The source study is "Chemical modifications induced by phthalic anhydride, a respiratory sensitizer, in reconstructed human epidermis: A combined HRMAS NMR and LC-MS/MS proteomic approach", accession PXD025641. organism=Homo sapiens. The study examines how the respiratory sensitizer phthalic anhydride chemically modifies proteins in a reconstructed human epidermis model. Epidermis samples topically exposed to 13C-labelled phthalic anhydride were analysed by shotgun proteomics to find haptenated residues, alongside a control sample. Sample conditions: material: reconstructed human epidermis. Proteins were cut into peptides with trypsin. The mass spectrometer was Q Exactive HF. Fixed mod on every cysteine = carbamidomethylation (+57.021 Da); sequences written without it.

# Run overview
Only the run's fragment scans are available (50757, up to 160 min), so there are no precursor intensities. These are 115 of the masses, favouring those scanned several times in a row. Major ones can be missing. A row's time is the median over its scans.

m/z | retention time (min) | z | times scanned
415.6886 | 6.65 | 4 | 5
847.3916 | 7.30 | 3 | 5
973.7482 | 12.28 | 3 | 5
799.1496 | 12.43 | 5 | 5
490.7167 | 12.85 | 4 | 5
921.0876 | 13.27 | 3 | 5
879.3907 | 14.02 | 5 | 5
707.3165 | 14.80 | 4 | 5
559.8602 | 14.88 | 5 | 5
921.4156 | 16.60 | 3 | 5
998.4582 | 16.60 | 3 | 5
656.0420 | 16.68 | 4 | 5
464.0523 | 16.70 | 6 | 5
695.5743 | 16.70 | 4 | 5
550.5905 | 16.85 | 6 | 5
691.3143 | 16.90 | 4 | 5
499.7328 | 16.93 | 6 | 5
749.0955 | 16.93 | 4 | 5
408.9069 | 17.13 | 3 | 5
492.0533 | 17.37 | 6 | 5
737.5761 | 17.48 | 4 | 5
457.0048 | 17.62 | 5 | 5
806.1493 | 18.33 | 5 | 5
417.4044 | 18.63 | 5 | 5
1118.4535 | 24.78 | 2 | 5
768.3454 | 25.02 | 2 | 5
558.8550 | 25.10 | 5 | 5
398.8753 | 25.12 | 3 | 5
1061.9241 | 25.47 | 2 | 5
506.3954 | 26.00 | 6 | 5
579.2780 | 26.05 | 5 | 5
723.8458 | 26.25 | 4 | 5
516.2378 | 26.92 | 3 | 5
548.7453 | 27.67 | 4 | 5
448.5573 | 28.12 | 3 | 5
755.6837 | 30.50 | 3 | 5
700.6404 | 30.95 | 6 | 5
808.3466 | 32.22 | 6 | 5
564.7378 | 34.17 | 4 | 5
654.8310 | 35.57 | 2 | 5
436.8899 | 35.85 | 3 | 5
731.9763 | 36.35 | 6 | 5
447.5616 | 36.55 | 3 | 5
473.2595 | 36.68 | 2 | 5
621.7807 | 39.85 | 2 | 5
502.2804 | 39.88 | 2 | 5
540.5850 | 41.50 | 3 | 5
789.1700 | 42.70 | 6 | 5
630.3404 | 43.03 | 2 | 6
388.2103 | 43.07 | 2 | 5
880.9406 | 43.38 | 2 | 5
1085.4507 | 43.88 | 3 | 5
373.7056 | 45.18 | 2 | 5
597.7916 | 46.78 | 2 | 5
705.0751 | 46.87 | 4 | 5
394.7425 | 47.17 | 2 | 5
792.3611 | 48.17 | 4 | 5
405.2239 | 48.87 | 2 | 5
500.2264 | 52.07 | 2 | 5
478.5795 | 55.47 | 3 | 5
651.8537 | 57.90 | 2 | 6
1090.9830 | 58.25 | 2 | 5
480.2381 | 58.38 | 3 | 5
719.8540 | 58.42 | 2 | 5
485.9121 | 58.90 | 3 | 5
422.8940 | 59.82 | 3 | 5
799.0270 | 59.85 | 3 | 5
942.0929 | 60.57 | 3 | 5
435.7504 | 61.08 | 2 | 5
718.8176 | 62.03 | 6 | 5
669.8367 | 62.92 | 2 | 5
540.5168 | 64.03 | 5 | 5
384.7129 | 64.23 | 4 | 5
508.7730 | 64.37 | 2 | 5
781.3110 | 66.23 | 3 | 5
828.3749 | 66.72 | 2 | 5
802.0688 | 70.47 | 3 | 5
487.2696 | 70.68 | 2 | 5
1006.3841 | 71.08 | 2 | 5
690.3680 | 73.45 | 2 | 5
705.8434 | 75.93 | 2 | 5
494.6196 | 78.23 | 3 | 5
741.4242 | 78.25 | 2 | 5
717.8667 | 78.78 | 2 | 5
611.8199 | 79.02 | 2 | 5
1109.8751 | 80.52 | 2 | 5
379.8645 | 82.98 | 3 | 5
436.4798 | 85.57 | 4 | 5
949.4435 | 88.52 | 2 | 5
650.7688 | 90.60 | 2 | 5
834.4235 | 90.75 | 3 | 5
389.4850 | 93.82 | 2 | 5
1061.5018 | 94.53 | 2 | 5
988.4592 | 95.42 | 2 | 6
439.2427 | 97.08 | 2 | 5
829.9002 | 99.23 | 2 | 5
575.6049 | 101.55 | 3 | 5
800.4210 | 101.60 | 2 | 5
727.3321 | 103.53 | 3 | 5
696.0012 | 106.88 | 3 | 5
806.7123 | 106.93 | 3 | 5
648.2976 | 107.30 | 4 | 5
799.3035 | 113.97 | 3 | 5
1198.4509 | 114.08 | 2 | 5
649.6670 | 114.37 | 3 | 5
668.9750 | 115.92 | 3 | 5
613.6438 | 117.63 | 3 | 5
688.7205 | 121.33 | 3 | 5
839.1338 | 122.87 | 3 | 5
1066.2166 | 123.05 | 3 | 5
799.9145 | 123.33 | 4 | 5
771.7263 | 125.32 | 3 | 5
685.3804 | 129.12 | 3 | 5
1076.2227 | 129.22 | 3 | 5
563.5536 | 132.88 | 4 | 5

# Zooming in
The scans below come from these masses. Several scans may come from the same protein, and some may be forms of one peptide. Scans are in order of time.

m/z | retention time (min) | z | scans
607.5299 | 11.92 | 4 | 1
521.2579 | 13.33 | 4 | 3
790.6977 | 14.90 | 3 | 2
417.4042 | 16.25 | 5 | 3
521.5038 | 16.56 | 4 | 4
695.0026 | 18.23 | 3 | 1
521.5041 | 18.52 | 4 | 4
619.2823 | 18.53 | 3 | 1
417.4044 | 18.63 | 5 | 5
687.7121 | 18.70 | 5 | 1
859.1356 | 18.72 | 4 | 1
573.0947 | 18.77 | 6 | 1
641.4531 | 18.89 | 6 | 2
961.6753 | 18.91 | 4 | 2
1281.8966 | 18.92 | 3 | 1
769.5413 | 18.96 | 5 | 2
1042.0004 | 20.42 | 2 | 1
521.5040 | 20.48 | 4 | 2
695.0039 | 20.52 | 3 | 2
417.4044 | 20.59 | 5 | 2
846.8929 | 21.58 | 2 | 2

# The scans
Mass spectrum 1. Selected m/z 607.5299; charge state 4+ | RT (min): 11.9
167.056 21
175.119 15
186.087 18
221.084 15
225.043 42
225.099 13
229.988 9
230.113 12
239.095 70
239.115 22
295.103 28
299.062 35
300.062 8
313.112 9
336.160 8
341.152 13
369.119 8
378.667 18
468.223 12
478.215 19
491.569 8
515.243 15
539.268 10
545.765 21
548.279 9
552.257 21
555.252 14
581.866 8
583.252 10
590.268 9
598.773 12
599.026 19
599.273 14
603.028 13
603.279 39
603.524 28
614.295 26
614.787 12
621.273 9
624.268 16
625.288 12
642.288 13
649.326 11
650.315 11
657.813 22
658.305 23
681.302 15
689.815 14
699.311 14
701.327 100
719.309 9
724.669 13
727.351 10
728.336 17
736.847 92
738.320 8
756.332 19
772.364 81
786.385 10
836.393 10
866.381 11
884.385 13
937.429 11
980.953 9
Annotation: y1 (175.119), internal GQ (186.087), internal SH (225.099), internal TQ (230.113), b2 (239.115), b7-H2O²⁺ (341.152), b8²⁺ (378.667), b4 (468.223), b10²⁺ (478.215), y14³⁺ (491.569), y15³⁺ (515.243), y10²⁺ (545.765), b5 (555.252), p-H2O⁴⁺ (603.028), p-NH3⁴⁺ (603.279), y11²⁺ (614.295), b6-H2O (624.268), b6 (642.288), y12²⁺ (657.813), b7-H2O (681.302), b7 (699.311), y13²⁺ (701.327), y14-NH3²⁺ (728.336), y14²⁺ (736.847), b8-H2O (738.320), b8 (756.332), y15²⁺ (772.364), y16²⁺ (836.393), b9-H2O (866.381), b9 (884.385)
Sequence: HTQTSSGGQAASSHEQARSSAGER, probability 0.99
Protein: Filaggrin (FLG, P20930)

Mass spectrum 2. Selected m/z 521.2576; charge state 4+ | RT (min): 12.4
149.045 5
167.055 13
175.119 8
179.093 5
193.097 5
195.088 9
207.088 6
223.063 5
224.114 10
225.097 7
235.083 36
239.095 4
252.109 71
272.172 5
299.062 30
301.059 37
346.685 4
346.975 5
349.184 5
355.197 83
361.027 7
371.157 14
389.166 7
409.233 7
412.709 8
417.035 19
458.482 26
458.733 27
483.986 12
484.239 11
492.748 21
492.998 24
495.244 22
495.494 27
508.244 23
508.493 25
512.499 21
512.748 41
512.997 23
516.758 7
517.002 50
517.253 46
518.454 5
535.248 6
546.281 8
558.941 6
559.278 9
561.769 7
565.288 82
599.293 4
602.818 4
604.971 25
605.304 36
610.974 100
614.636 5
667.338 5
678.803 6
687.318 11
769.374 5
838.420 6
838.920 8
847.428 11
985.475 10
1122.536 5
Annotation: y1 (175.119), b3²⁺ (195.088), a2 (224.114), b2-NH3 (235.083), b2 (252.109), y2 (272.172), y6-NH3²⁺ (346.685), y6²⁺ (355.197), b3-H2O (371.157), b3 (389.166), y3 (409.233), y7²⁺ (412.709), y16⁴⁺ (458.482), y16⁴⁺+i (458.733), y17⁴⁺ (492.748), y17⁴⁺+i (492.998), p-H2O⁴⁺ (516.758), p-NH3⁴⁺ (517.002), p-NH3⁴⁺+i (517.253), y14³⁺ (546.281), y15³⁺ (565.288), y10-NH3²⁺ (602.818), y16³⁺ (610.974), y11-NH3²⁺ (667.338), b12-NH3²⁺ (678.803), b12²⁺ (687.318), y15-H2O²⁺ (838.420), y15-NH3²⁺ (838.920), y15²⁺ (847.428)
Sequence: NHHGSAQEQLRDGSRHPR, probability 0.90
Protein: Filaggrin (FLG, P20930)

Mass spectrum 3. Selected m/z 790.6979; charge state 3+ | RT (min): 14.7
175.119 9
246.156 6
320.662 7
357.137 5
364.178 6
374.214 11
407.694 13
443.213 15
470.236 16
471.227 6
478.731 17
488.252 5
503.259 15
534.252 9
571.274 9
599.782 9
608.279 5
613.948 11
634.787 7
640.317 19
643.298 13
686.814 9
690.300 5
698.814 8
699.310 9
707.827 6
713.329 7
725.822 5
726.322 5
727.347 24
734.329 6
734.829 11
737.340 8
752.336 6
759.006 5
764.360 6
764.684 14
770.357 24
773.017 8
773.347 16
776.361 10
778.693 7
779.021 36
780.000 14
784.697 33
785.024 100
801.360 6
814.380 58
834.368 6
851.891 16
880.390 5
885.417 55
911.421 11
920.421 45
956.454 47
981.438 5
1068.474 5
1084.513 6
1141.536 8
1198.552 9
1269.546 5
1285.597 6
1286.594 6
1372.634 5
Annotation: y1 (175.119), y2 (246.156), y5²⁺ (320.662), b4-NH3 (357.137), y6²⁺ (364.178), y3 (374.214), y7²⁺ (407.694), y8²⁺ (443.213), y9²⁺ (478.731), y4 (503.259), b10-H2O²⁺ (534.252), y11²⁺ (571.274), y12²⁺ (599.782), b13-H2O²⁺ (634.787), y5 (640.317), y13²⁺ (643.298), y14²⁺ (686.814), b14-H2O²⁺ (698.814), b14-NH3²⁺ (699.310), y6 (727.347), b15-H2O²⁺ (734.329), b15-NH3²⁺ (734.829), y15²⁺ (737.340), b7-NH3 (752.336), p-H2O³⁺ (784.697), p-NH3³⁺ (785.024), y16²⁺ (801.360), y7 (814.380), y17²⁺ (851.891), b8-NH3 (880.390), y8 (885.417), y18-H2O²⁺ (911.421), y18²⁺ (920.421), y9 (956.454), b9-NH3 (981.438), b10-NH3 (1068.474), y10 (1084.513), y11 (1141.536), y12 (1198.552), b13-NH3 (1269.546), y13 (1285.597), y13+i (1286.594)
Sequence: QSGTR(+0.98)HTQTSSGGQAASSHEQAR, probability 0.90
Protein: Filaggrin (FLG, P20930)

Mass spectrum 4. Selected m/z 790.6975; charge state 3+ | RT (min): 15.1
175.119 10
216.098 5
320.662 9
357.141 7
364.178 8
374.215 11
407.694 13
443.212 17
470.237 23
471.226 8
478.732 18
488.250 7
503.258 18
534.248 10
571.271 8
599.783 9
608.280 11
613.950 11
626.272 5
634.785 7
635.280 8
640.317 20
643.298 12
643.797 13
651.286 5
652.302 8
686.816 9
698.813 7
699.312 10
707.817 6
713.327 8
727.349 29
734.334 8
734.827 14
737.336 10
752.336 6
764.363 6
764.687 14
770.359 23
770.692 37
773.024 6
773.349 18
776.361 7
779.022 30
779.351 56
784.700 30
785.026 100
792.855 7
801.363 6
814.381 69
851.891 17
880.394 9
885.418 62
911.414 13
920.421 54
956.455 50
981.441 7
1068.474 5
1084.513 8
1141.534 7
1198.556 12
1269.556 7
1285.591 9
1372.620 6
The same precursor as scan 3 and at about the same time. Recurring here: scan 3's y12²⁺, y13, y13²⁺, y14²⁺, y15²⁺, y16²⁺, y17²⁺ and y18²⁺.
Annotation: y1 (175.119), b2 (216.098), y5²⁺ (320.662), b4-NH3 (357.141), y6²⁺ (364.178), y3 (374.215), y7²⁺ (407.694), y8²⁺ (443.212), y9²⁺ (478.732), y4 (503.258), b10-H2O²⁺ (534.248), y11²⁺ (571.271), y12²⁺ (599.783), b13-H2O²⁺ (634.785), b13-NH3²⁺ (635.280), y5 (640.317), y13²⁺ (643.298), b13²⁺ (643.797), b6-NH3 (651.286), y14²⁺ (686.816), b14-H2O²⁺ (698.813), b14-NH3²⁺ (699.312), b14²⁺ (707.817), y6 (727.349), b15-H2O²⁺ (734.334), b15-NH3²⁺ (734.827), y15²⁺ (737.336), b7-NH3 (752.336), p-H2O³⁺ (784.700), p-NH3³⁺ (785.026), y16-NH3²⁺ (792.855), y16²⁺ (801.363), y7 (814.381), y17²⁺ (851.891), b8-NH3 (880.394), y8 (885.418), y18-H2O²⁺ (911.414), y18²⁺ (920.421), y9 (956.455), b9-NH3 (981.441), b10-NH3 (1068.474), y10 (1084.513), y11 (1141.534), y12 (1198.556), b13-NH3 (1269.556), y13 (1285.591), y14 (1372.620)
Sequence: QSGTR(+0.98)HTQTSSGGQAASSHEQAR, probability 0.90
Protein: Filaggrin (FLG, P20930)

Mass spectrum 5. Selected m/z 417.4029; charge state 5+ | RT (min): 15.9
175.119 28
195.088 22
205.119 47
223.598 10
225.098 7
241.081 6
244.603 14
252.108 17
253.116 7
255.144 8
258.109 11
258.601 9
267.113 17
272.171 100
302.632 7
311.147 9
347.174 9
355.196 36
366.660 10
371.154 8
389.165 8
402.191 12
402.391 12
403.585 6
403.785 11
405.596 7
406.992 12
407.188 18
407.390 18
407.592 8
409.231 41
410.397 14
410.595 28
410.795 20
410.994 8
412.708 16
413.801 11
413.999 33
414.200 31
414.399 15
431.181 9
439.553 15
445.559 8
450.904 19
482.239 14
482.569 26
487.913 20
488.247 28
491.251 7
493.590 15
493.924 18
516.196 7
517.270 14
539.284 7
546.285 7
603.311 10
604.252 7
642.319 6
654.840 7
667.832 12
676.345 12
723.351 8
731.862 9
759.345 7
Against scan 2, this peptide measures about 0.98 Da heavier. Shared peaks include scan 2's b2, b3, b3²⁺, y1, y2 and y3.
Annotation: y1 (175.119), b3²⁺ (195.088), y3²⁺ (205.119), b4²⁺ (223.598), b2 (252.108), y2-NH3 (255.144), b5-H2O²⁺ (258.109), b5-NH3²⁺ (258.601), b5²⁺ (267.113), y2 (272.171), b6²⁺ (302.632), y6-NH3²⁺ (347.174), b7²⁺ (366.660), b3-H2O (371.154), b3 (389.165), y3 (409.231), p-H2O⁵⁺ (413.801), p-NH3⁵⁺ (413.999), p-NH3⁵⁺+i (414.200), p-NH3⁵⁺+2i (414.399), b8²⁺ (431.181), y8²⁺ (491.251), y12³⁺ (493.924), b5-NH3 (516.196), y9-NH3²⁺ (539.284), y10-NH3²⁺ (603.311), b6 (604.252), y11-NH3²⁺ (667.832), y11²⁺ (676.345), y12-NH3²⁺ (731.862), b14²⁺ (759.345)
Sequence: NHHGSAQEQLRDGSR(+0.98)HPR, probability 0.60; else NHHGSAQEQLR(+0.98)DGSRHPR, probability 0.30
Protein: Filaggrin (FLG, P20930)

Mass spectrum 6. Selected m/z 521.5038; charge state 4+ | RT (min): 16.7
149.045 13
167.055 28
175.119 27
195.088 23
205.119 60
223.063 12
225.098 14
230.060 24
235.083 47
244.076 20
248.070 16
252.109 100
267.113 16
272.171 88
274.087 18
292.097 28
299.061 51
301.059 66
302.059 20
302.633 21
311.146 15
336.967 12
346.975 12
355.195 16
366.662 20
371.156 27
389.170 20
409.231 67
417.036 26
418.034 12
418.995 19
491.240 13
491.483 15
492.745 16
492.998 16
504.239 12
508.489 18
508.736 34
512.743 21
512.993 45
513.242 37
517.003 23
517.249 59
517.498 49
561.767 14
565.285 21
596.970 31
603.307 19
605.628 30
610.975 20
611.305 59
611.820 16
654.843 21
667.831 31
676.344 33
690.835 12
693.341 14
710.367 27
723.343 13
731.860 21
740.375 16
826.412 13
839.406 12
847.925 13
Against scan 2, this peptide measures about 0.98 Da heavier. The peaks in common include scan 2's b2, b3, b3²⁺, y1, y2 and y3. Moved by the same mass, divided by the ion's charge: scan 2's y15²⁺ to 847.925, y16³⁺ to 611.305.
Annotation: y1 (175.119), b3²⁺ (195.088), y3²⁺ (205.119), b2-NH3 (235.083), b2 (252.109), b5²⁺ (267.113), y2 (272.171), b6²⁺ (302.633), b7²⁺ (366.662), b3-H2O (371.156), b3 (389.170), y3 (409.231), p-H2O⁴⁺ (517.003), p-NH3⁴⁺ (517.249), p-NH3⁴⁺+i (517.498), y10-NH3²⁺ (603.307), y16³⁺ (611.305), y10²⁺ (611.820), y11-NH3²⁺ (667.831), y11²⁺ (676.344), y6-NH3 (693.341), y6 (710.367), y12-NH3²⁺ (731.860), y12²⁺ (740.375), y15-NH3²⁺ (839.406), y15²⁺ (847.925)
Sequence: NHHGSAQEQLRDGSR(+0.98)HPR, probability 0.90
Protein: Filaggrin (FLG, P20930)

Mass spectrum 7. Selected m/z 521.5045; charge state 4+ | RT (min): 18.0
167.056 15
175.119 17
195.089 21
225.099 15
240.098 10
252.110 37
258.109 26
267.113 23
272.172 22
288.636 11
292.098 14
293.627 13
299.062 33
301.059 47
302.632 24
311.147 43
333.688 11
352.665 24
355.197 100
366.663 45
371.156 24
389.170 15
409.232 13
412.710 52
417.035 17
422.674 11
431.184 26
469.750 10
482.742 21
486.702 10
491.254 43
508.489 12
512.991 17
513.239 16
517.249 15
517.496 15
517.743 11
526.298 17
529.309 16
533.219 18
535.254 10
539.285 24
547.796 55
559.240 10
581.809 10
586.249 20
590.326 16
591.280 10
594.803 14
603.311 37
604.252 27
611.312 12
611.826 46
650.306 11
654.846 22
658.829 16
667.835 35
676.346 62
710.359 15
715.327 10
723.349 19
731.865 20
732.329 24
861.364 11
The same precursor as scan 6. A modification may sit on another residue here, which would move the fragments between the two sites. The peaks in common include that scan's b6²⁺, b7²⁺, y1, y2, y3, y10²⁺, y11²⁺ and y16³⁺.
Annotation: y1 (175.119), b3²⁺ (195.089), b2 (252.110), b5-H2O²⁺ (258.109), b5²⁺ (267.113), y2 (272.172), b6-H2O²⁺ (293.627), b6²⁺ (302.632), y6²⁺ (355.197), b7²⁺ (366.663), b3-H2O (371.156), b3 (389.170), y3 (409.232), y7²⁺ (412.710), b8-NH3²⁺ (422.674), b8²⁺ (431.184), y8-NH3²⁺ (482.742), b9-NH3²⁺ (486.702), y8²⁺ (491.254), p-NH3⁴⁺ (517.249), p-NH3⁴⁺+i (517.496), p-NH3⁴⁺+2i (517.743), b5 (533.219), y9-NH3²⁺ (539.285), y9²⁺ (547.796), b6-H2O (586.249), y10-NH3²⁺ (603.311), b6 (604.252), y16³⁺ (611.312), y10²⁺ (611.826), y11-NH3²⁺ (667.835), y11²⁺ (676.346), y12-NH3²⁺ (731.865), b7 (732.329), b8 (861.364)
Sequence: NHHGSAQEQLR(+0.98)DGSRHPR, probability 0.90
Protein: Filaggrin (FLG, P20930)

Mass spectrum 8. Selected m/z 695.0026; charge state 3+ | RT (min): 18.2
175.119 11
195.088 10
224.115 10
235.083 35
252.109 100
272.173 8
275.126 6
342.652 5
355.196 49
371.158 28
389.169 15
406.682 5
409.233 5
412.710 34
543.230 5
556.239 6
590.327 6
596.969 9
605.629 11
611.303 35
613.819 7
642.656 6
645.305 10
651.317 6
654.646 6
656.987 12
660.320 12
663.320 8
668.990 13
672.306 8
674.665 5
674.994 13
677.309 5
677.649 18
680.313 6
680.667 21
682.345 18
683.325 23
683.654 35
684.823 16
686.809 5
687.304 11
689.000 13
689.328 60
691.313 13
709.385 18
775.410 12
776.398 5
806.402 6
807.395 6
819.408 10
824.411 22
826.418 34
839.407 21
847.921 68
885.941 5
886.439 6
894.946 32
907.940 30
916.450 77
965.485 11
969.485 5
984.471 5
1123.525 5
Annotation: y1 (175.119), b3²⁺ (195.088), a2 (224.115), b2-NH3 (235.083), b2 (252.109), y2 (272.173), internal HH (275.126), y6²⁺ (355.196), b3-H2O (371.158), b3 (389.169), y3 (409.233), y7²⁺ (412.710), y16³⁺ (611.303), y17³⁺ (656.987), p-H2O³⁺ (689.000), p-NH3³⁺ (689.328), y6 (709.385), y7-H2O (806.402), y14²⁺ (819.408), y7 (824.411), y15-NH3²⁺ (839.407), y15²⁺ (847.921), y16-NH3²⁺ (907.940), y16²⁺ (916.450)
Sequence: NHHGSAQEQLR(+0.98)DGSRHPR, probability 0.30
Protein: Filaggrin (FLG, P20930), if the peptide is right

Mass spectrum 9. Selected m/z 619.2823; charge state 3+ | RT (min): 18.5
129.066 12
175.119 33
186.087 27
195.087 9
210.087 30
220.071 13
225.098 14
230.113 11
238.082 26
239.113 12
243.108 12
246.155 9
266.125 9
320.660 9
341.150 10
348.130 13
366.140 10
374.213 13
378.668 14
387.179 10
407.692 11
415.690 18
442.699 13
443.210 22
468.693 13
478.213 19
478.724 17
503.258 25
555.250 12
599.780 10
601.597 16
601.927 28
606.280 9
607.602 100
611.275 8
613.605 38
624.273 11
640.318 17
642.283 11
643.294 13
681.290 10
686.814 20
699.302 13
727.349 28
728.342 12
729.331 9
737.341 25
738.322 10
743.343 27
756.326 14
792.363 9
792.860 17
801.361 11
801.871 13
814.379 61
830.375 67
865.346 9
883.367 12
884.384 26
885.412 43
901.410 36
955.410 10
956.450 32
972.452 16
Annotation: none
Sequence: unassigned

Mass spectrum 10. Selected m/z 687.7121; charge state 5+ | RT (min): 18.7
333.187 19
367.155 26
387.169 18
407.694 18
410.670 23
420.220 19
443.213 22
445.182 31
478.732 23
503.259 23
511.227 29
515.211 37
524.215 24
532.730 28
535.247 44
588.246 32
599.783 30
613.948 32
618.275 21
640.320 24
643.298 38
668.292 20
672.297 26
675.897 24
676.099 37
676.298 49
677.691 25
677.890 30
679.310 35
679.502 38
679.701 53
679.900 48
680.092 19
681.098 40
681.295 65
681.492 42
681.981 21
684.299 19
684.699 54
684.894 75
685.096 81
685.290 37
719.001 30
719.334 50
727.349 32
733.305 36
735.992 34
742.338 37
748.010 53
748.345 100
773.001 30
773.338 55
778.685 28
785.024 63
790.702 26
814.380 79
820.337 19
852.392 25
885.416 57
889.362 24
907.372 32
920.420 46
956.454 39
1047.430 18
Annotation: b8²⁺ (367.155), y7²⁺ (407.694), b9²⁺ (410.670), y8²⁺ (443.213), b10-H2O²⁺ (445.182), y9²⁺ (478.732), y4 (503.259), y12²⁺ (599.783), y18³⁺ (613.948), b7 (618.275), y5 (640.320), y13²⁺ (643.298), b14²⁺ (668.292), y6 (727.349), b8 (733.305), y7 (814.380), b9 (820.337), y8 (885.416), b10-H2O (889.362), b10 (907.372), y18²⁺ (920.420), y9 (956.454)
Sequence: AGHGHSADSSRQSGTRHTQTSSGGQAASSHEQAR at M+3, probability 0.35; else AGHGHSADSSRQSGTRHTQ(+0.98)TSSGGQAASSHEQAR at M+2, probability 0.30; else AGHGHSADSSRQ(+0.98)SGTRHTQTSSGGQAASSHEQAR at M+2, probability 0.25
Protein: Filaggrin (FLG, P20930)

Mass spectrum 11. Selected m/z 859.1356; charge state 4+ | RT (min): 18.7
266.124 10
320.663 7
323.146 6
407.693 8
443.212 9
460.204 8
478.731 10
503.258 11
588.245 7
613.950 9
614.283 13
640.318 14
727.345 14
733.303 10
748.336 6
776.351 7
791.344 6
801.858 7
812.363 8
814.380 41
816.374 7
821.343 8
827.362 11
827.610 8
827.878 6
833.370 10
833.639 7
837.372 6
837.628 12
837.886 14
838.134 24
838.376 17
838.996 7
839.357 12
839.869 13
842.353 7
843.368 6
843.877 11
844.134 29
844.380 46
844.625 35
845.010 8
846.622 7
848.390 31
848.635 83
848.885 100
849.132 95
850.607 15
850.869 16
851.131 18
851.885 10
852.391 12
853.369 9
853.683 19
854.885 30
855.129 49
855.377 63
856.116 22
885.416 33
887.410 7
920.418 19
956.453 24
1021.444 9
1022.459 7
Annotation: b3 (266.124), y5²⁺ (320.663), b4 (323.146), y7²⁺ (407.693), y8²⁺ (443.212), b5 (460.204), y9²⁺ (478.731), y4 (503.258), y18³⁺ (614.283), y5 (640.318), y6 (727.345), b8 (733.303), y16²⁺ (801.858), y7 (814.380), y17-NH3²⁺ (843.877), y17-NH3²⁺+i (844.380), y8 (885.416), y9 (956.453)
Sequence: AGHGHSADSSRQSGTRHTQTSSGGQ(+0.98)AASSHEQAR at M+1, probability 0.25; else AGHGHSADSSRQSGTRHTQTSSGGQAASSHEQAR at M+2, probability 0.20; else AGHGHSADSSRQSGTRHTQ(+0.98)TSSGGQAASSHEQAR at M+1, probability 0.20; else AGHGHSADSSRQ(+0.98)SGTRHTQTSSGGQAASSHEQAR at M+1, probability 0.20
Protein: Filaggrin (FLG, P20930)

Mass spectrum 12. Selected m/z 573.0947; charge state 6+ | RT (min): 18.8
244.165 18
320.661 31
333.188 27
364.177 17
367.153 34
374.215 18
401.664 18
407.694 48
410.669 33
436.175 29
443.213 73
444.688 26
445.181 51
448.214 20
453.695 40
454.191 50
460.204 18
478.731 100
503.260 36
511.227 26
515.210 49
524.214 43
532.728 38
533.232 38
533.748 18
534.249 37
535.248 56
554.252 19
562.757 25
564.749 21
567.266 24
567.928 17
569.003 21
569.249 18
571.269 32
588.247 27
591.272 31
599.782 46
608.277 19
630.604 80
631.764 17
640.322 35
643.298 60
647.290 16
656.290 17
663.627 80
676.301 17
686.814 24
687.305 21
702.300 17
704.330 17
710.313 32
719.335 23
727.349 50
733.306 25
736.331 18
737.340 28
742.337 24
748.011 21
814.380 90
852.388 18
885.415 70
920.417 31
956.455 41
Annotation: y5²⁺ (320.661), y6²⁺ (364.177), b8²⁺ (367.153), y3 (374.215), b9-H2O²⁺ (401.664), y7²⁺ (407.694), b9²⁺ (410.669), y8²⁺ (443.213), b10-H2O²⁺ (445.181), b10²⁺ (454.191), b5 (460.204), y9²⁺ (478.731), y4 (503.260), y10-NH3²⁺ (534.249), y11-NH3²⁺ (562.757), y11²⁺ (571.269), y12-NH3²⁺ (591.272), y12²⁺ (599.782), y5 (640.322), y13²⁺ (643.298), y14²⁺ (686.814), y6 (727.349), b8 (733.306), y15²⁺ (737.340), y22³⁺ (748.011), y7 (814.380), y17²⁺ (852.388), y8 (885.415), y9 (956.455)
Sequence: AGHGHSADSSRQSGTRHTQ(+0.98)TSSGGQAASSHEQAR at M+1, probability 0.35; else AGHGHSADSSRQ(+0.98)SGTRHTQTSSGGQAASSHEQAR at M+1, probability 0.35; else AGHGHSADSSRQSGTRHTQTSSGGQAASSHEQAR at M+2, probability 0.20
Protein: Filaggrin (FLG, P20930)

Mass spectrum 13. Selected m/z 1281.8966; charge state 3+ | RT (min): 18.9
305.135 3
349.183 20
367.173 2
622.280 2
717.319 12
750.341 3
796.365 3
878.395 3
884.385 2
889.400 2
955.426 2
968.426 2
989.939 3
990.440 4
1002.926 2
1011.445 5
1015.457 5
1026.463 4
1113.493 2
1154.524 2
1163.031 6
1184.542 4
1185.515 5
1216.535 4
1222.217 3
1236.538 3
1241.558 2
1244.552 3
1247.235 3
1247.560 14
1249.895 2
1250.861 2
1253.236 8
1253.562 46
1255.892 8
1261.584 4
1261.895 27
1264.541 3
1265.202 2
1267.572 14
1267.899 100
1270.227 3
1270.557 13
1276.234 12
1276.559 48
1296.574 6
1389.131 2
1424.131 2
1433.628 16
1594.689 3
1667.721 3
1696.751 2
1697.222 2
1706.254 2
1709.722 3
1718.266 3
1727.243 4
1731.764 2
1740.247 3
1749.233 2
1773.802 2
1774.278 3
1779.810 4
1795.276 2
Annotation: y3 (349.183), b3 (367.173), y6 (622.280), y13²⁺ (717.319), y7 (750.341), y8 (878.395), b9 (884.385), b10 (955.426), b20-NH3²⁺ (989.939), b20-NH3²⁺+i (990.440), y9 (1015.457), b11 (1026.463), b12 (1113.493), y23-NH3²⁺ (1244.552), y12 (1296.574), y13 (1433.628), b16 (1594.689)
Sequence: HTQTSSGGQAASSHEQARSSAGERHGSHHQQSADSSR at M+2, probability 0.65; else HTQTSSGGQAASSHEQ(+0.98)ARSSAGERHGSHHQQSADSSR at M+1, probability 0.25
Protein: Filaggrin (FLG, P20930)

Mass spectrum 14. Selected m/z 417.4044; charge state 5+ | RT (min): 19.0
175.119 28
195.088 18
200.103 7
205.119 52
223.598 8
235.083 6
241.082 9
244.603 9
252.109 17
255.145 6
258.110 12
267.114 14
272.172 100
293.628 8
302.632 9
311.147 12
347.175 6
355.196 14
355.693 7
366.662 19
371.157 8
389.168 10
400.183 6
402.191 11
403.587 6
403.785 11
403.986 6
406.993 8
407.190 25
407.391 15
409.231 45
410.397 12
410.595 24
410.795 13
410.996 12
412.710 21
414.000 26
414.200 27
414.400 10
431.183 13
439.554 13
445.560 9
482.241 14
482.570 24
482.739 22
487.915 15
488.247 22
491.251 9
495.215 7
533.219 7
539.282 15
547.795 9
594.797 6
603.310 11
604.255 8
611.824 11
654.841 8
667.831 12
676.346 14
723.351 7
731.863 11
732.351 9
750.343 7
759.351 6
The same neutral mass as scan 6, in a different charge state, but 2 min later. Recurring here: scan 6's b6²⁺, b7²⁺, y1, y2, y3, y3²⁺, y10²⁺ and y11²⁺.
Annotation: y1 (175.119), b3²⁺ (195.088), internal AQ (200.103), y3²⁺ (205.119), b4²⁺ (223.598), b2-NH3 (235.083), b2 (252.109), y2-NH3 (255.145), b5-H2O²⁺ (258.110), b5²⁺ (267.114), y2 (272.172), b6-H2O²⁺ (293.628), b6²⁺ (302.632), y6-NH3²⁺ (347.175), y6²⁺ (355.693), b7²⁺ (366.662), b3-H2O (371.157), b3 (389.168), y3 (409.231), p-NH3⁵⁺ (414.000), p-NH3⁵⁺+i (414.200), p-NH3⁵⁺+2i (414.400), b8²⁺ (431.183), y8-H2O²⁺ (482.241), y8-NH3²⁺ (482.739), y8²⁺ (491.251), b9²⁺ (495.215), b5 (533.219), y9-NH3²⁺ (539.282), y9²⁺ (547.795), y10-NH3²⁺ (603.310), b6 (604.255), y10²⁺ (611.824), y11-NH3²⁺ (667.831), y11²⁺ (676.346), y12-NH3²⁺ (731.863), b14-H2O²⁺ (750.343), b14²⁺ (759.351)
Sequence: NHHGSAQEQLRDGSR(+0.98)HPR, probability 0.50; else NHHGSAQEQLR(+0.98)DGSRHPR, probability 0.40
Protein: Filaggrin (FLG, P20930)

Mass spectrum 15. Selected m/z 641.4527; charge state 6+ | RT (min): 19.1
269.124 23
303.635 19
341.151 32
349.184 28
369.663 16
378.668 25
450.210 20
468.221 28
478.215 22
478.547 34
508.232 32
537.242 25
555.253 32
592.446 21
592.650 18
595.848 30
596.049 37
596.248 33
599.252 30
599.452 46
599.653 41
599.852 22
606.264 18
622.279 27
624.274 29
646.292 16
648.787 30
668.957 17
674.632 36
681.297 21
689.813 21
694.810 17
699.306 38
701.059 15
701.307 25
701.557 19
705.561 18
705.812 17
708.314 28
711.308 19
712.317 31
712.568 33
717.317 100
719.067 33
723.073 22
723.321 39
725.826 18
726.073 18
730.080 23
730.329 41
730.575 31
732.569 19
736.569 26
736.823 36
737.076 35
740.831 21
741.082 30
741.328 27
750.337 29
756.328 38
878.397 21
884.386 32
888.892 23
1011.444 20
Annotation: b5-H2O²⁺ (269.124), b7-H2O²⁺ (341.151), y3 (349.184), b8-H2O²⁺ (369.663), b8²⁺ (378.668), b4-H2O (450.210), b4 (468.221), b10²⁺ (478.215), y13³⁺ (478.547), y9²⁺ (508.232), b5-H2O (537.242), b5 (555.253), y6 (622.279), b6-H2O (624.274), y12²⁺ (648.787), b7-H2O (681.297), b7 (699.306), y13-H2O²⁺ (708.314), y13²⁺ (717.317), y7 (750.337), b8 (756.328), y8 (878.397), b9 (884.386)
Sequence: HTQTSSGGQAASSHEQ(+0.98)ARSSAGERHGSHHQQSADSSR at M+1, probability 0.45; else HTQTSSGGQAASSHEQARSSAGERHGSHHQQSADSSR at M+2, probability 0.40; else HTQTSSGGQAASSHEQARSSAGERHGSHHQ(+0.98)QSADSSR at M+1, probability 0.05
Protein: Filaggrin (FLG, P20930)

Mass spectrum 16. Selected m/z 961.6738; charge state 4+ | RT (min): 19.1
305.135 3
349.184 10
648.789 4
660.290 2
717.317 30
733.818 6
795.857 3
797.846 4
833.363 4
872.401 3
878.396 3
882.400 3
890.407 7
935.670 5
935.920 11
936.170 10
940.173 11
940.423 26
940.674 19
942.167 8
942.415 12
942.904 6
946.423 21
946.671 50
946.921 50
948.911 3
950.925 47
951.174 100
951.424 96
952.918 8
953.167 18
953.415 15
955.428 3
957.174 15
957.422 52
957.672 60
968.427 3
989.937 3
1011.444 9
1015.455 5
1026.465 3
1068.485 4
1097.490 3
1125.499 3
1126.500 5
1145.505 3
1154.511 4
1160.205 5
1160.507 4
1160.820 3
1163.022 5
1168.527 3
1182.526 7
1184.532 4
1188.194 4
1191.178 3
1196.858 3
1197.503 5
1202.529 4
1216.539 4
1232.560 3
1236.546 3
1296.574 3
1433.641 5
Annotation: y3 (349.184), y12²⁺ (648.789), b14-H2O²⁺ (660.290), y13²⁺ (717.317), b15²⁺ (733.818), b16²⁺ (797.846), b17²⁺ (833.363), y8 (878.396), b19-NH3²⁺ (946.423), b19-NH3²⁺+i (946.921), b10 (955.428), b20-NH3²⁺ (989.937), y9 (1015.455), b11 (1026.465), y33³⁺ (1125.499), b13-H2O (1182.526), y12 (1296.574), y13 (1433.641)
Sequence: HTQTSSGGQAASSHEQARSSAGERHGSHHQQSADSSR at M+2, probability 0.80; else HTQTSSGGQAASSHEQ(+0.98)ARSSAGERHGSHHQQSADSSR at M+1, probability 0.10
Protein: Filaggrin (FLG, P20930)

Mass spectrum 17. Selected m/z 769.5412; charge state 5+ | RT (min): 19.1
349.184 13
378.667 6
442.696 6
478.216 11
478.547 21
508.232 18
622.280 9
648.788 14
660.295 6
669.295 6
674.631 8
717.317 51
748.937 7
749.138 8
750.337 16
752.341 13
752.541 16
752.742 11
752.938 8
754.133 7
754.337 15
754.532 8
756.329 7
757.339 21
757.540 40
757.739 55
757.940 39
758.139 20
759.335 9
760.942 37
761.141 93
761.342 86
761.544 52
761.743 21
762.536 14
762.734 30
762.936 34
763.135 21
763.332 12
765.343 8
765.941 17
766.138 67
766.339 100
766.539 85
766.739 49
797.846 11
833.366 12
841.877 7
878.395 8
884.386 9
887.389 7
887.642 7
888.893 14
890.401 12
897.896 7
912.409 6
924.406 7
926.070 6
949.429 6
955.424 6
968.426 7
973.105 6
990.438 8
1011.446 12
Annotation: y3 (349.184), b8²⁺ (378.667), b9²⁺ (442.696), b10²⁺ (478.216), y13³⁺ (478.547), y9²⁺ (508.232), y6 (622.280), y12²⁺ (648.788), b14-H2O²⁺ (660.295), b14²⁺ (669.295), y13²⁺ (717.317), y7 (750.337), b8 (756.329), b8+i (757.339), b16²⁺ (797.846), b17²⁺ (833.366), y8 (878.395), b9 (884.386), b10 (955.424)
Sequence: HTQTSSGGQAASSHEQARSSAGERHGSHHQQSADSSR at M+2, probability 0.55; else HTQTSSGGQAASSHEQARSSAGERHGSHHQ(+0.98)QSADSSR at M+1, probability 0.20; else HTQTSSGGQAASSHEQ(+0.98)ARSSAGERHGSHHQQSADSSR at M+1, probability 0.10
Protein: Filaggrin (FLG, P20930)

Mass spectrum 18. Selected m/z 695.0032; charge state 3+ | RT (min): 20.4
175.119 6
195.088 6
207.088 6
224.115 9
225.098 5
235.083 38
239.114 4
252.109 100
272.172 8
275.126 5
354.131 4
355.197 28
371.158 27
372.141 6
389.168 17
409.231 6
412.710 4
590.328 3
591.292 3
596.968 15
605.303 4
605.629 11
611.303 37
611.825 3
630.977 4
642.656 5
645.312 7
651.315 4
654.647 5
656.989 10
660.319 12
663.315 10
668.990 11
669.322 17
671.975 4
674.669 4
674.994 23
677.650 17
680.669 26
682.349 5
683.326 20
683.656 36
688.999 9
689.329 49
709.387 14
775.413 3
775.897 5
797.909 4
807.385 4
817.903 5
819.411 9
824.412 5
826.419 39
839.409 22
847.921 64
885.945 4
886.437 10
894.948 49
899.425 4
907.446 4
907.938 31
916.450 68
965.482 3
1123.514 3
Same neutral mass as scan 7, at another charge, but 2 min later. The peaks in common include scan 7's b3²⁺, y1, y2, y3, y6²⁺, y7²⁺, y10²⁺ and y16³⁺.
Annotation: y1 (175.119), b3²⁺ (195.088), a2 (224.115), b2-NH3 (235.083), b2 (252.109), y2 (272.172), internal HH (275.126), y6²⁺ (355.197), b3-H2O (371.158), b3-NH3 (372.141), b3 (389.168), y3 (409.231), y7²⁺ (412.710), y16³⁺ (611.303), y10²⁺ (611.825), y17³⁺ (656.989), p-H2O³⁺ (688.999), p-NH3³⁺ (689.329), y6 (709.387), y13²⁺ (775.897), y7-NH3 (807.385), y14²⁺ (819.411), y7 (824.412), y15-NH3²⁺ (839.409), y15²⁺ (847.921), y16-H2O²⁺ (907.446), y16-NH3²⁺ (907.938), y16²⁺ (916.450)
Sequence: NHHGSAQEQLR(+0.98)DGSRHPR, probability 0.75; else NHHGSAQEQ(+0.98)LRDGSRHPR, probability 0.10
Protein: Filaggrin (FLG, P20930)

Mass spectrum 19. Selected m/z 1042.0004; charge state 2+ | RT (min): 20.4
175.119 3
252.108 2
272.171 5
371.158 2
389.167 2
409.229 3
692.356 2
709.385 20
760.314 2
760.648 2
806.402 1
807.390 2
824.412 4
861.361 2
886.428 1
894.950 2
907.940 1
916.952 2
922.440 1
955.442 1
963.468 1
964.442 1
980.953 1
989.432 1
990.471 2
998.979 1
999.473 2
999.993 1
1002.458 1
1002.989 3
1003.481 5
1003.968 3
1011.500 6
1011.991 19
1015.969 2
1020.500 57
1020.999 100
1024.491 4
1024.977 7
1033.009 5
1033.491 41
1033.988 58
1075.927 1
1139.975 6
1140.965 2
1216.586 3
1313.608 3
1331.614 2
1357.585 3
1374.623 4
Same neutral mass as scan 6, at another charge, but 4 min later. A modification may sit on another residue here, which would move the fragments between the two sites. Recurring here: scan 6's b2, b3, y1, y2 and y3.
Annotation: y1 (175.119), b2 (252.108), y2 (272.171), b3-H2O (371.158), b3 (389.167), y3 (409.229), y6-NH3 (692.356), y6 (709.385), y7-H2O (806.402), y7-NH3 (807.390), y7 (824.412), b8 (861.361), y16-NH3²⁺ (907.940), p-NH3²⁺ (1033.491), p-NH3²⁺+i (1033.988), b12-NH3 (1357.585), b12 (1374.623)
Sequence: NHHGSAQEQLR(+0.98)DGSRHPR, probability 0.85
Protein: Filaggrin (FLG, P20930)

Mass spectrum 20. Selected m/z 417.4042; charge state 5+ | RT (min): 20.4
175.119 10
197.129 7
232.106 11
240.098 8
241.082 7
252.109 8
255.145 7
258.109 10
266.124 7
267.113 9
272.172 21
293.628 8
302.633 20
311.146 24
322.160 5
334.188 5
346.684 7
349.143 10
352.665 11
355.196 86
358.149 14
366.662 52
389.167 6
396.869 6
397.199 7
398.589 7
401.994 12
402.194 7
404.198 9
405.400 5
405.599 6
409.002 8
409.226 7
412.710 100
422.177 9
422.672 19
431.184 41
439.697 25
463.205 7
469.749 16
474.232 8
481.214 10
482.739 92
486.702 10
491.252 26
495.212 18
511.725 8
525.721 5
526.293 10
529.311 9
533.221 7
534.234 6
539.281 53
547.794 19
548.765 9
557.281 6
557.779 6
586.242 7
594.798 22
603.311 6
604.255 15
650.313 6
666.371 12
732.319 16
Same neutral mass as scan 6, at another charge, but 4 min later. A modification may sit on another residue here, which would move the fragments between the two sites. The peaks in common include scan 6's b2, b3, b5²⁺, b6²⁺, b7²⁺, y1, y2 and y3.
Annotation: y1 (175.119), b2 (252.109), y2-NH3 (255.145), b5-H2O²⁺ (258.109), b5²⁺ (267.113), y2 (272.172), b6-H2O²⁺ (293.628), b6²⁺ (302.633), y6-NH3²⁺ (346.684), y6²⁺ (355.196), b7-NH3²⁺ (358.149), b7²⁺ (366.662), b3 (389.167), y7-NH3²⁺ (404.198), y3 (409.226), y7²⁺ (412.710), b8-H2O²⁺ (422.177), b8-NH3²⁺ (422.672), b8²⁺ (431.184), y8-NH3²⁺ (482.739), b9-NH3²⁺ (486.702), y8²⁺ (491.252), b9²⁺ (495.212), b5 (533.221), y9-NH3²⁺ (539.281), y9²⁺ (547.794), b6-H2O (586.242), y10-NH3²⁺ (603.311), b6 (604.255), b7 (732.319)
Sequence: NHHGSAQEQLR(+0.98)DGSRHPR, probability 0.90
Protein: Filaggrin (FLG, P20930)

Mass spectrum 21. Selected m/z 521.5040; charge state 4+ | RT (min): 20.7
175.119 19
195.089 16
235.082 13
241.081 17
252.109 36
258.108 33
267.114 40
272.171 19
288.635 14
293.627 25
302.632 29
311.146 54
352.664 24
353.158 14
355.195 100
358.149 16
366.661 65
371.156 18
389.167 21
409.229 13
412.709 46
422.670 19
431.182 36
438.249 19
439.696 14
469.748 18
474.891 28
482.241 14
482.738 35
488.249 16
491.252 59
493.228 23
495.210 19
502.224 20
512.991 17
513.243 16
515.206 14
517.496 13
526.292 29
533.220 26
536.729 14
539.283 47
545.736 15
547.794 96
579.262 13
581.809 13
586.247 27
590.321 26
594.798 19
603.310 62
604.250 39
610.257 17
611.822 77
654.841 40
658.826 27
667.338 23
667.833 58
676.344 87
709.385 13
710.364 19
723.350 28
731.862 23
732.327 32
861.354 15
Same neutral mass as scan 19, at another charge and at about the same time. Shared peaks include scan 19's b2, b3, b8, y1, y2, y3 and y6.
Annotation: y1 (175.119), b3²⁺ (195.089), b2-NH3 (235.082), b2 (252.109), b5-H2O²⁺ (258.108), b5²⁺ (267.114), y2 (272.171), b6-H2O²⁺ (293.627), b6²⁺ (302.632), internal HGSA (353.158), y6²⁺ (355.195), b7-NH3²⁺ (358.149), b7²⁺ (366.661), b3-H2O (371.156), b3 (389.167), y3 (409.229), y7²⁺ (412.709), b8-NH3²⁺ (422.670), b8²⁺ (431.182), y8-H2O²⁺ (482.241), y8-NH3²⁺ (482.738), y8²⁺ (491.252), b9²⁺ (495.210), b5-H2O (515.206), b5 (533.220), y9-NH3²⁺ (539.283), y9²⁺ (547.794), b6-H2O (586.247), y10-NH3²⁺ (603.310), y10²⁺ (611.822), y11-H2O²⁺ (667.338), y11-NH3²⁺ (667.833), y11²⁺ (676.344), y6 (709.385), y12-NH3²⁺ (731.862), b8 (861.354)
Sequence: NHHGSAQEQLR(+0.98)DGSRHPR, probability 0.90
Protein: Filaggrin (FLG, P20930)

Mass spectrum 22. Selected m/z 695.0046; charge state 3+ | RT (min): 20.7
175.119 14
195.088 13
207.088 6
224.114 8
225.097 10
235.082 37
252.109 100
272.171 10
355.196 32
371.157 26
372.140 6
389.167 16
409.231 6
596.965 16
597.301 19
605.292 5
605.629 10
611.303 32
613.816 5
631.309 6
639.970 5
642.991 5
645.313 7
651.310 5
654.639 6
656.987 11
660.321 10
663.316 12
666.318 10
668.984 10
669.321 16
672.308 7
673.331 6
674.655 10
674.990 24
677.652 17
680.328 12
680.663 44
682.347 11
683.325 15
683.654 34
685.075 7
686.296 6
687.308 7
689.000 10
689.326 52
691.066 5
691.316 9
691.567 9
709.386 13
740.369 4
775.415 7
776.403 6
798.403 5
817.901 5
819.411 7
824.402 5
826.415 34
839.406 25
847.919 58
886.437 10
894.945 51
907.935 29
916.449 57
The same neutral mass as scan 7, at another charge, but 3 min later. Recurring here: scan 7's b2, b3, b3²⁺, y1, y2, y3, y6²⁺ and y16³⁺.
Annotation: y1 (175.119), b3²⁺ (195.088), a2 (224.114), b2-NH3 (235.082), b2 (252.109), y2 (272.171), y6²⁺ (355.196), b3-H2O (371.157), b3-NH3 (372.140), b3 (389.167), y3 (409.231), y16³⁺ (611.303), y17³⁺ (656.987), p-H2O³⁺ (689.000), p-NH3³⁺ (689.326), y6 (709.386), y12²⁺ (740.369), y14²⁺ (819.411), y15-NH3²⁺ (839.406), y15²⁺ (847.919), y16-NH3²⁺ (907.935), y16²⁺ (916.449)
Sequence: NHHGSAQEQLR(+0.98)DGSRHPR, probability 0.70; else NHHGSAQEQ(+0.98)LRDGSRHPR, probability 0.10; else NHHGSAQ(+0.98)EQLRDGSRHPR, probability 0.10
Protein: Filaggrin (FLG, P20930)

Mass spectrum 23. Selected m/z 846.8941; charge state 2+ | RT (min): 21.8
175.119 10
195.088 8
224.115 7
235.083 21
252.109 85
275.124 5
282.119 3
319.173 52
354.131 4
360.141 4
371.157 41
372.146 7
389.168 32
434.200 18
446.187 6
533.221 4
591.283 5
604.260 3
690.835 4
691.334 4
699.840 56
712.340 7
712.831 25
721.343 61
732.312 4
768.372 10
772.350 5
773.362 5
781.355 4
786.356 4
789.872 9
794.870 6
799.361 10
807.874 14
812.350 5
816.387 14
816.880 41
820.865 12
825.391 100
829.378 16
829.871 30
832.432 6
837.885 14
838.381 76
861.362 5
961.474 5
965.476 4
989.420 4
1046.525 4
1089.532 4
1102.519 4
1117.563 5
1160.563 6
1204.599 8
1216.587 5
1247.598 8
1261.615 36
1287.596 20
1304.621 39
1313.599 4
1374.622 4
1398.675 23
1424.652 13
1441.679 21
Against scan 20, this peptide measures about 390.21 Da lighter. Shared peaks include scan 20's b2, b3, b5, b6, b7 and y1.
Annotation: y1 (175.119), internal HG (195.088), a2 (224.115), b2-NH3 (235.083), b2 (252.109), internal HH (275.124), internal HGS (282.119), y3 (319.173), b3-H2O (371.157), b3-NH3 (372.146), b3 (389.168), y4 (434.200), b4 (446.187), b5 (533.221), y5 (591.283), b6 (604.260), y13-H2O²⁺ (712.340), y13-NH3²⁺ (712.831), y13²⁺ (721.343), b7 (732.312), y14-NH3²⁺ (781.355), y14²⁺ (789.872), y7 (832.432), p-H2O²⁺ (837.885), p-NH3²⁺ (838.381), b8 (861.362), y8 (961.474), b9 (989.420), y9 (1089.532), y10 (1160.563), y11 (1247.598), y12-NH3 (1287.596), y12 (1304.621), b12 (1374.622), y13-NH3 (1424.652), y13 (1441.679)
Sequence: NHHGSAQEQLR(+0.98)DGSR, probability 0.90
Protein: Filaggrin (FLG, P20930)

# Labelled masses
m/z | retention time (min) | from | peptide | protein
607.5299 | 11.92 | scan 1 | HTQTSSGGQAASSHEQARSSAGER | FLG
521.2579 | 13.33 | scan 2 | NHHGSAQEQLRDGSRHPR | FLG
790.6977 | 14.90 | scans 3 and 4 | QSGTR(+0.98)HTQTSSGGQAASSHEQAR | FLG
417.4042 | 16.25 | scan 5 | NHHGSAQEQLRDGSR(+0.98)HPR (site uncertain) | FLG
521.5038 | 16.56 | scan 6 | NHHGSAQEQLRDGSR(+0.98)HPR | FLG
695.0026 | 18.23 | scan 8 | NHHGSAQEQLR(+0.98)DGSRHPR (only a guess) | FLG, if the peptide is right
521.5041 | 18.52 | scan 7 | NHHGSAQEQLR(+0.98)DGSRHPR | FLG
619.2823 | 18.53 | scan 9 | not assigned | -
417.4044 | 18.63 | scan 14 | NHHGSAQEQLRDGSR(+0.98)HPR (site uncertain) | FLG
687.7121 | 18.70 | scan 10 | AGHGHSADSSRQSGTRHTQTSSGGQAASSHEQAR at M+3 (uncertain) | FLG
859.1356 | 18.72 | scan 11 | AGHGHSADSSRQSGTRHTQTSSGGQ(+0.98)AASSHEQAR at M+1 (uncertain) | FLG
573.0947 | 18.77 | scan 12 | AGHGHSADSSRQSGTRHTQ(+0.98)TSSGGQAASSHEQAR at M+1 (uncertain) | FLG
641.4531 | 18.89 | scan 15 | HTQTSSGGQAASSHEQ(+0.98)ARSSAGERHGSHHQQSADSSR at M+1 (uncertain) | FLG
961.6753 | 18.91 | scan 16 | HTQTSSGGQAASSHEQARSSAGERHGSHHQQSADSSR at M+2 (uncertain) | FLG
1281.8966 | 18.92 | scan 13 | HTQTSSGGQAASSHEQARSSAGERHGSHHQQSADSSR at M+2 (uncertain) | FLG
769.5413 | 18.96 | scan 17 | HTQTSSGGQAASSHEQARSSAGERHGSHHQQSADSSR at M+2 (uncertain) | FLG
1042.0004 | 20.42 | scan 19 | NHHGSAQEQLR(+0.98)DGSRHPR | FLG
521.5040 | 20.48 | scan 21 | NHHGSAQEQLR(+0.98)DGSRHPR | FLG
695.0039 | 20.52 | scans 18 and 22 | NHHGSAQEQLR(+0.98)DGSRHPR (site uncertain) | FLG
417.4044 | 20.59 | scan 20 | NHHGSAQEQLR(+0.98)DGSRHPR | FLG
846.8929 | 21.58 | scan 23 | NHHGSAQEQLR(+0.98)DGSR | FLG

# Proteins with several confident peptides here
- Scans 1, 2, 3, 4, 5, 6, 7, 10, 11, 12, 13, 14, 15, 16, 17, 18, 19, 20, 21, 22 and 23: 6 peptides of Filaggrin (FLG, P20930). These scans cover residues 2590-2607 and 2614-2666 of its 4061 residues. Scan 8 may belong here too.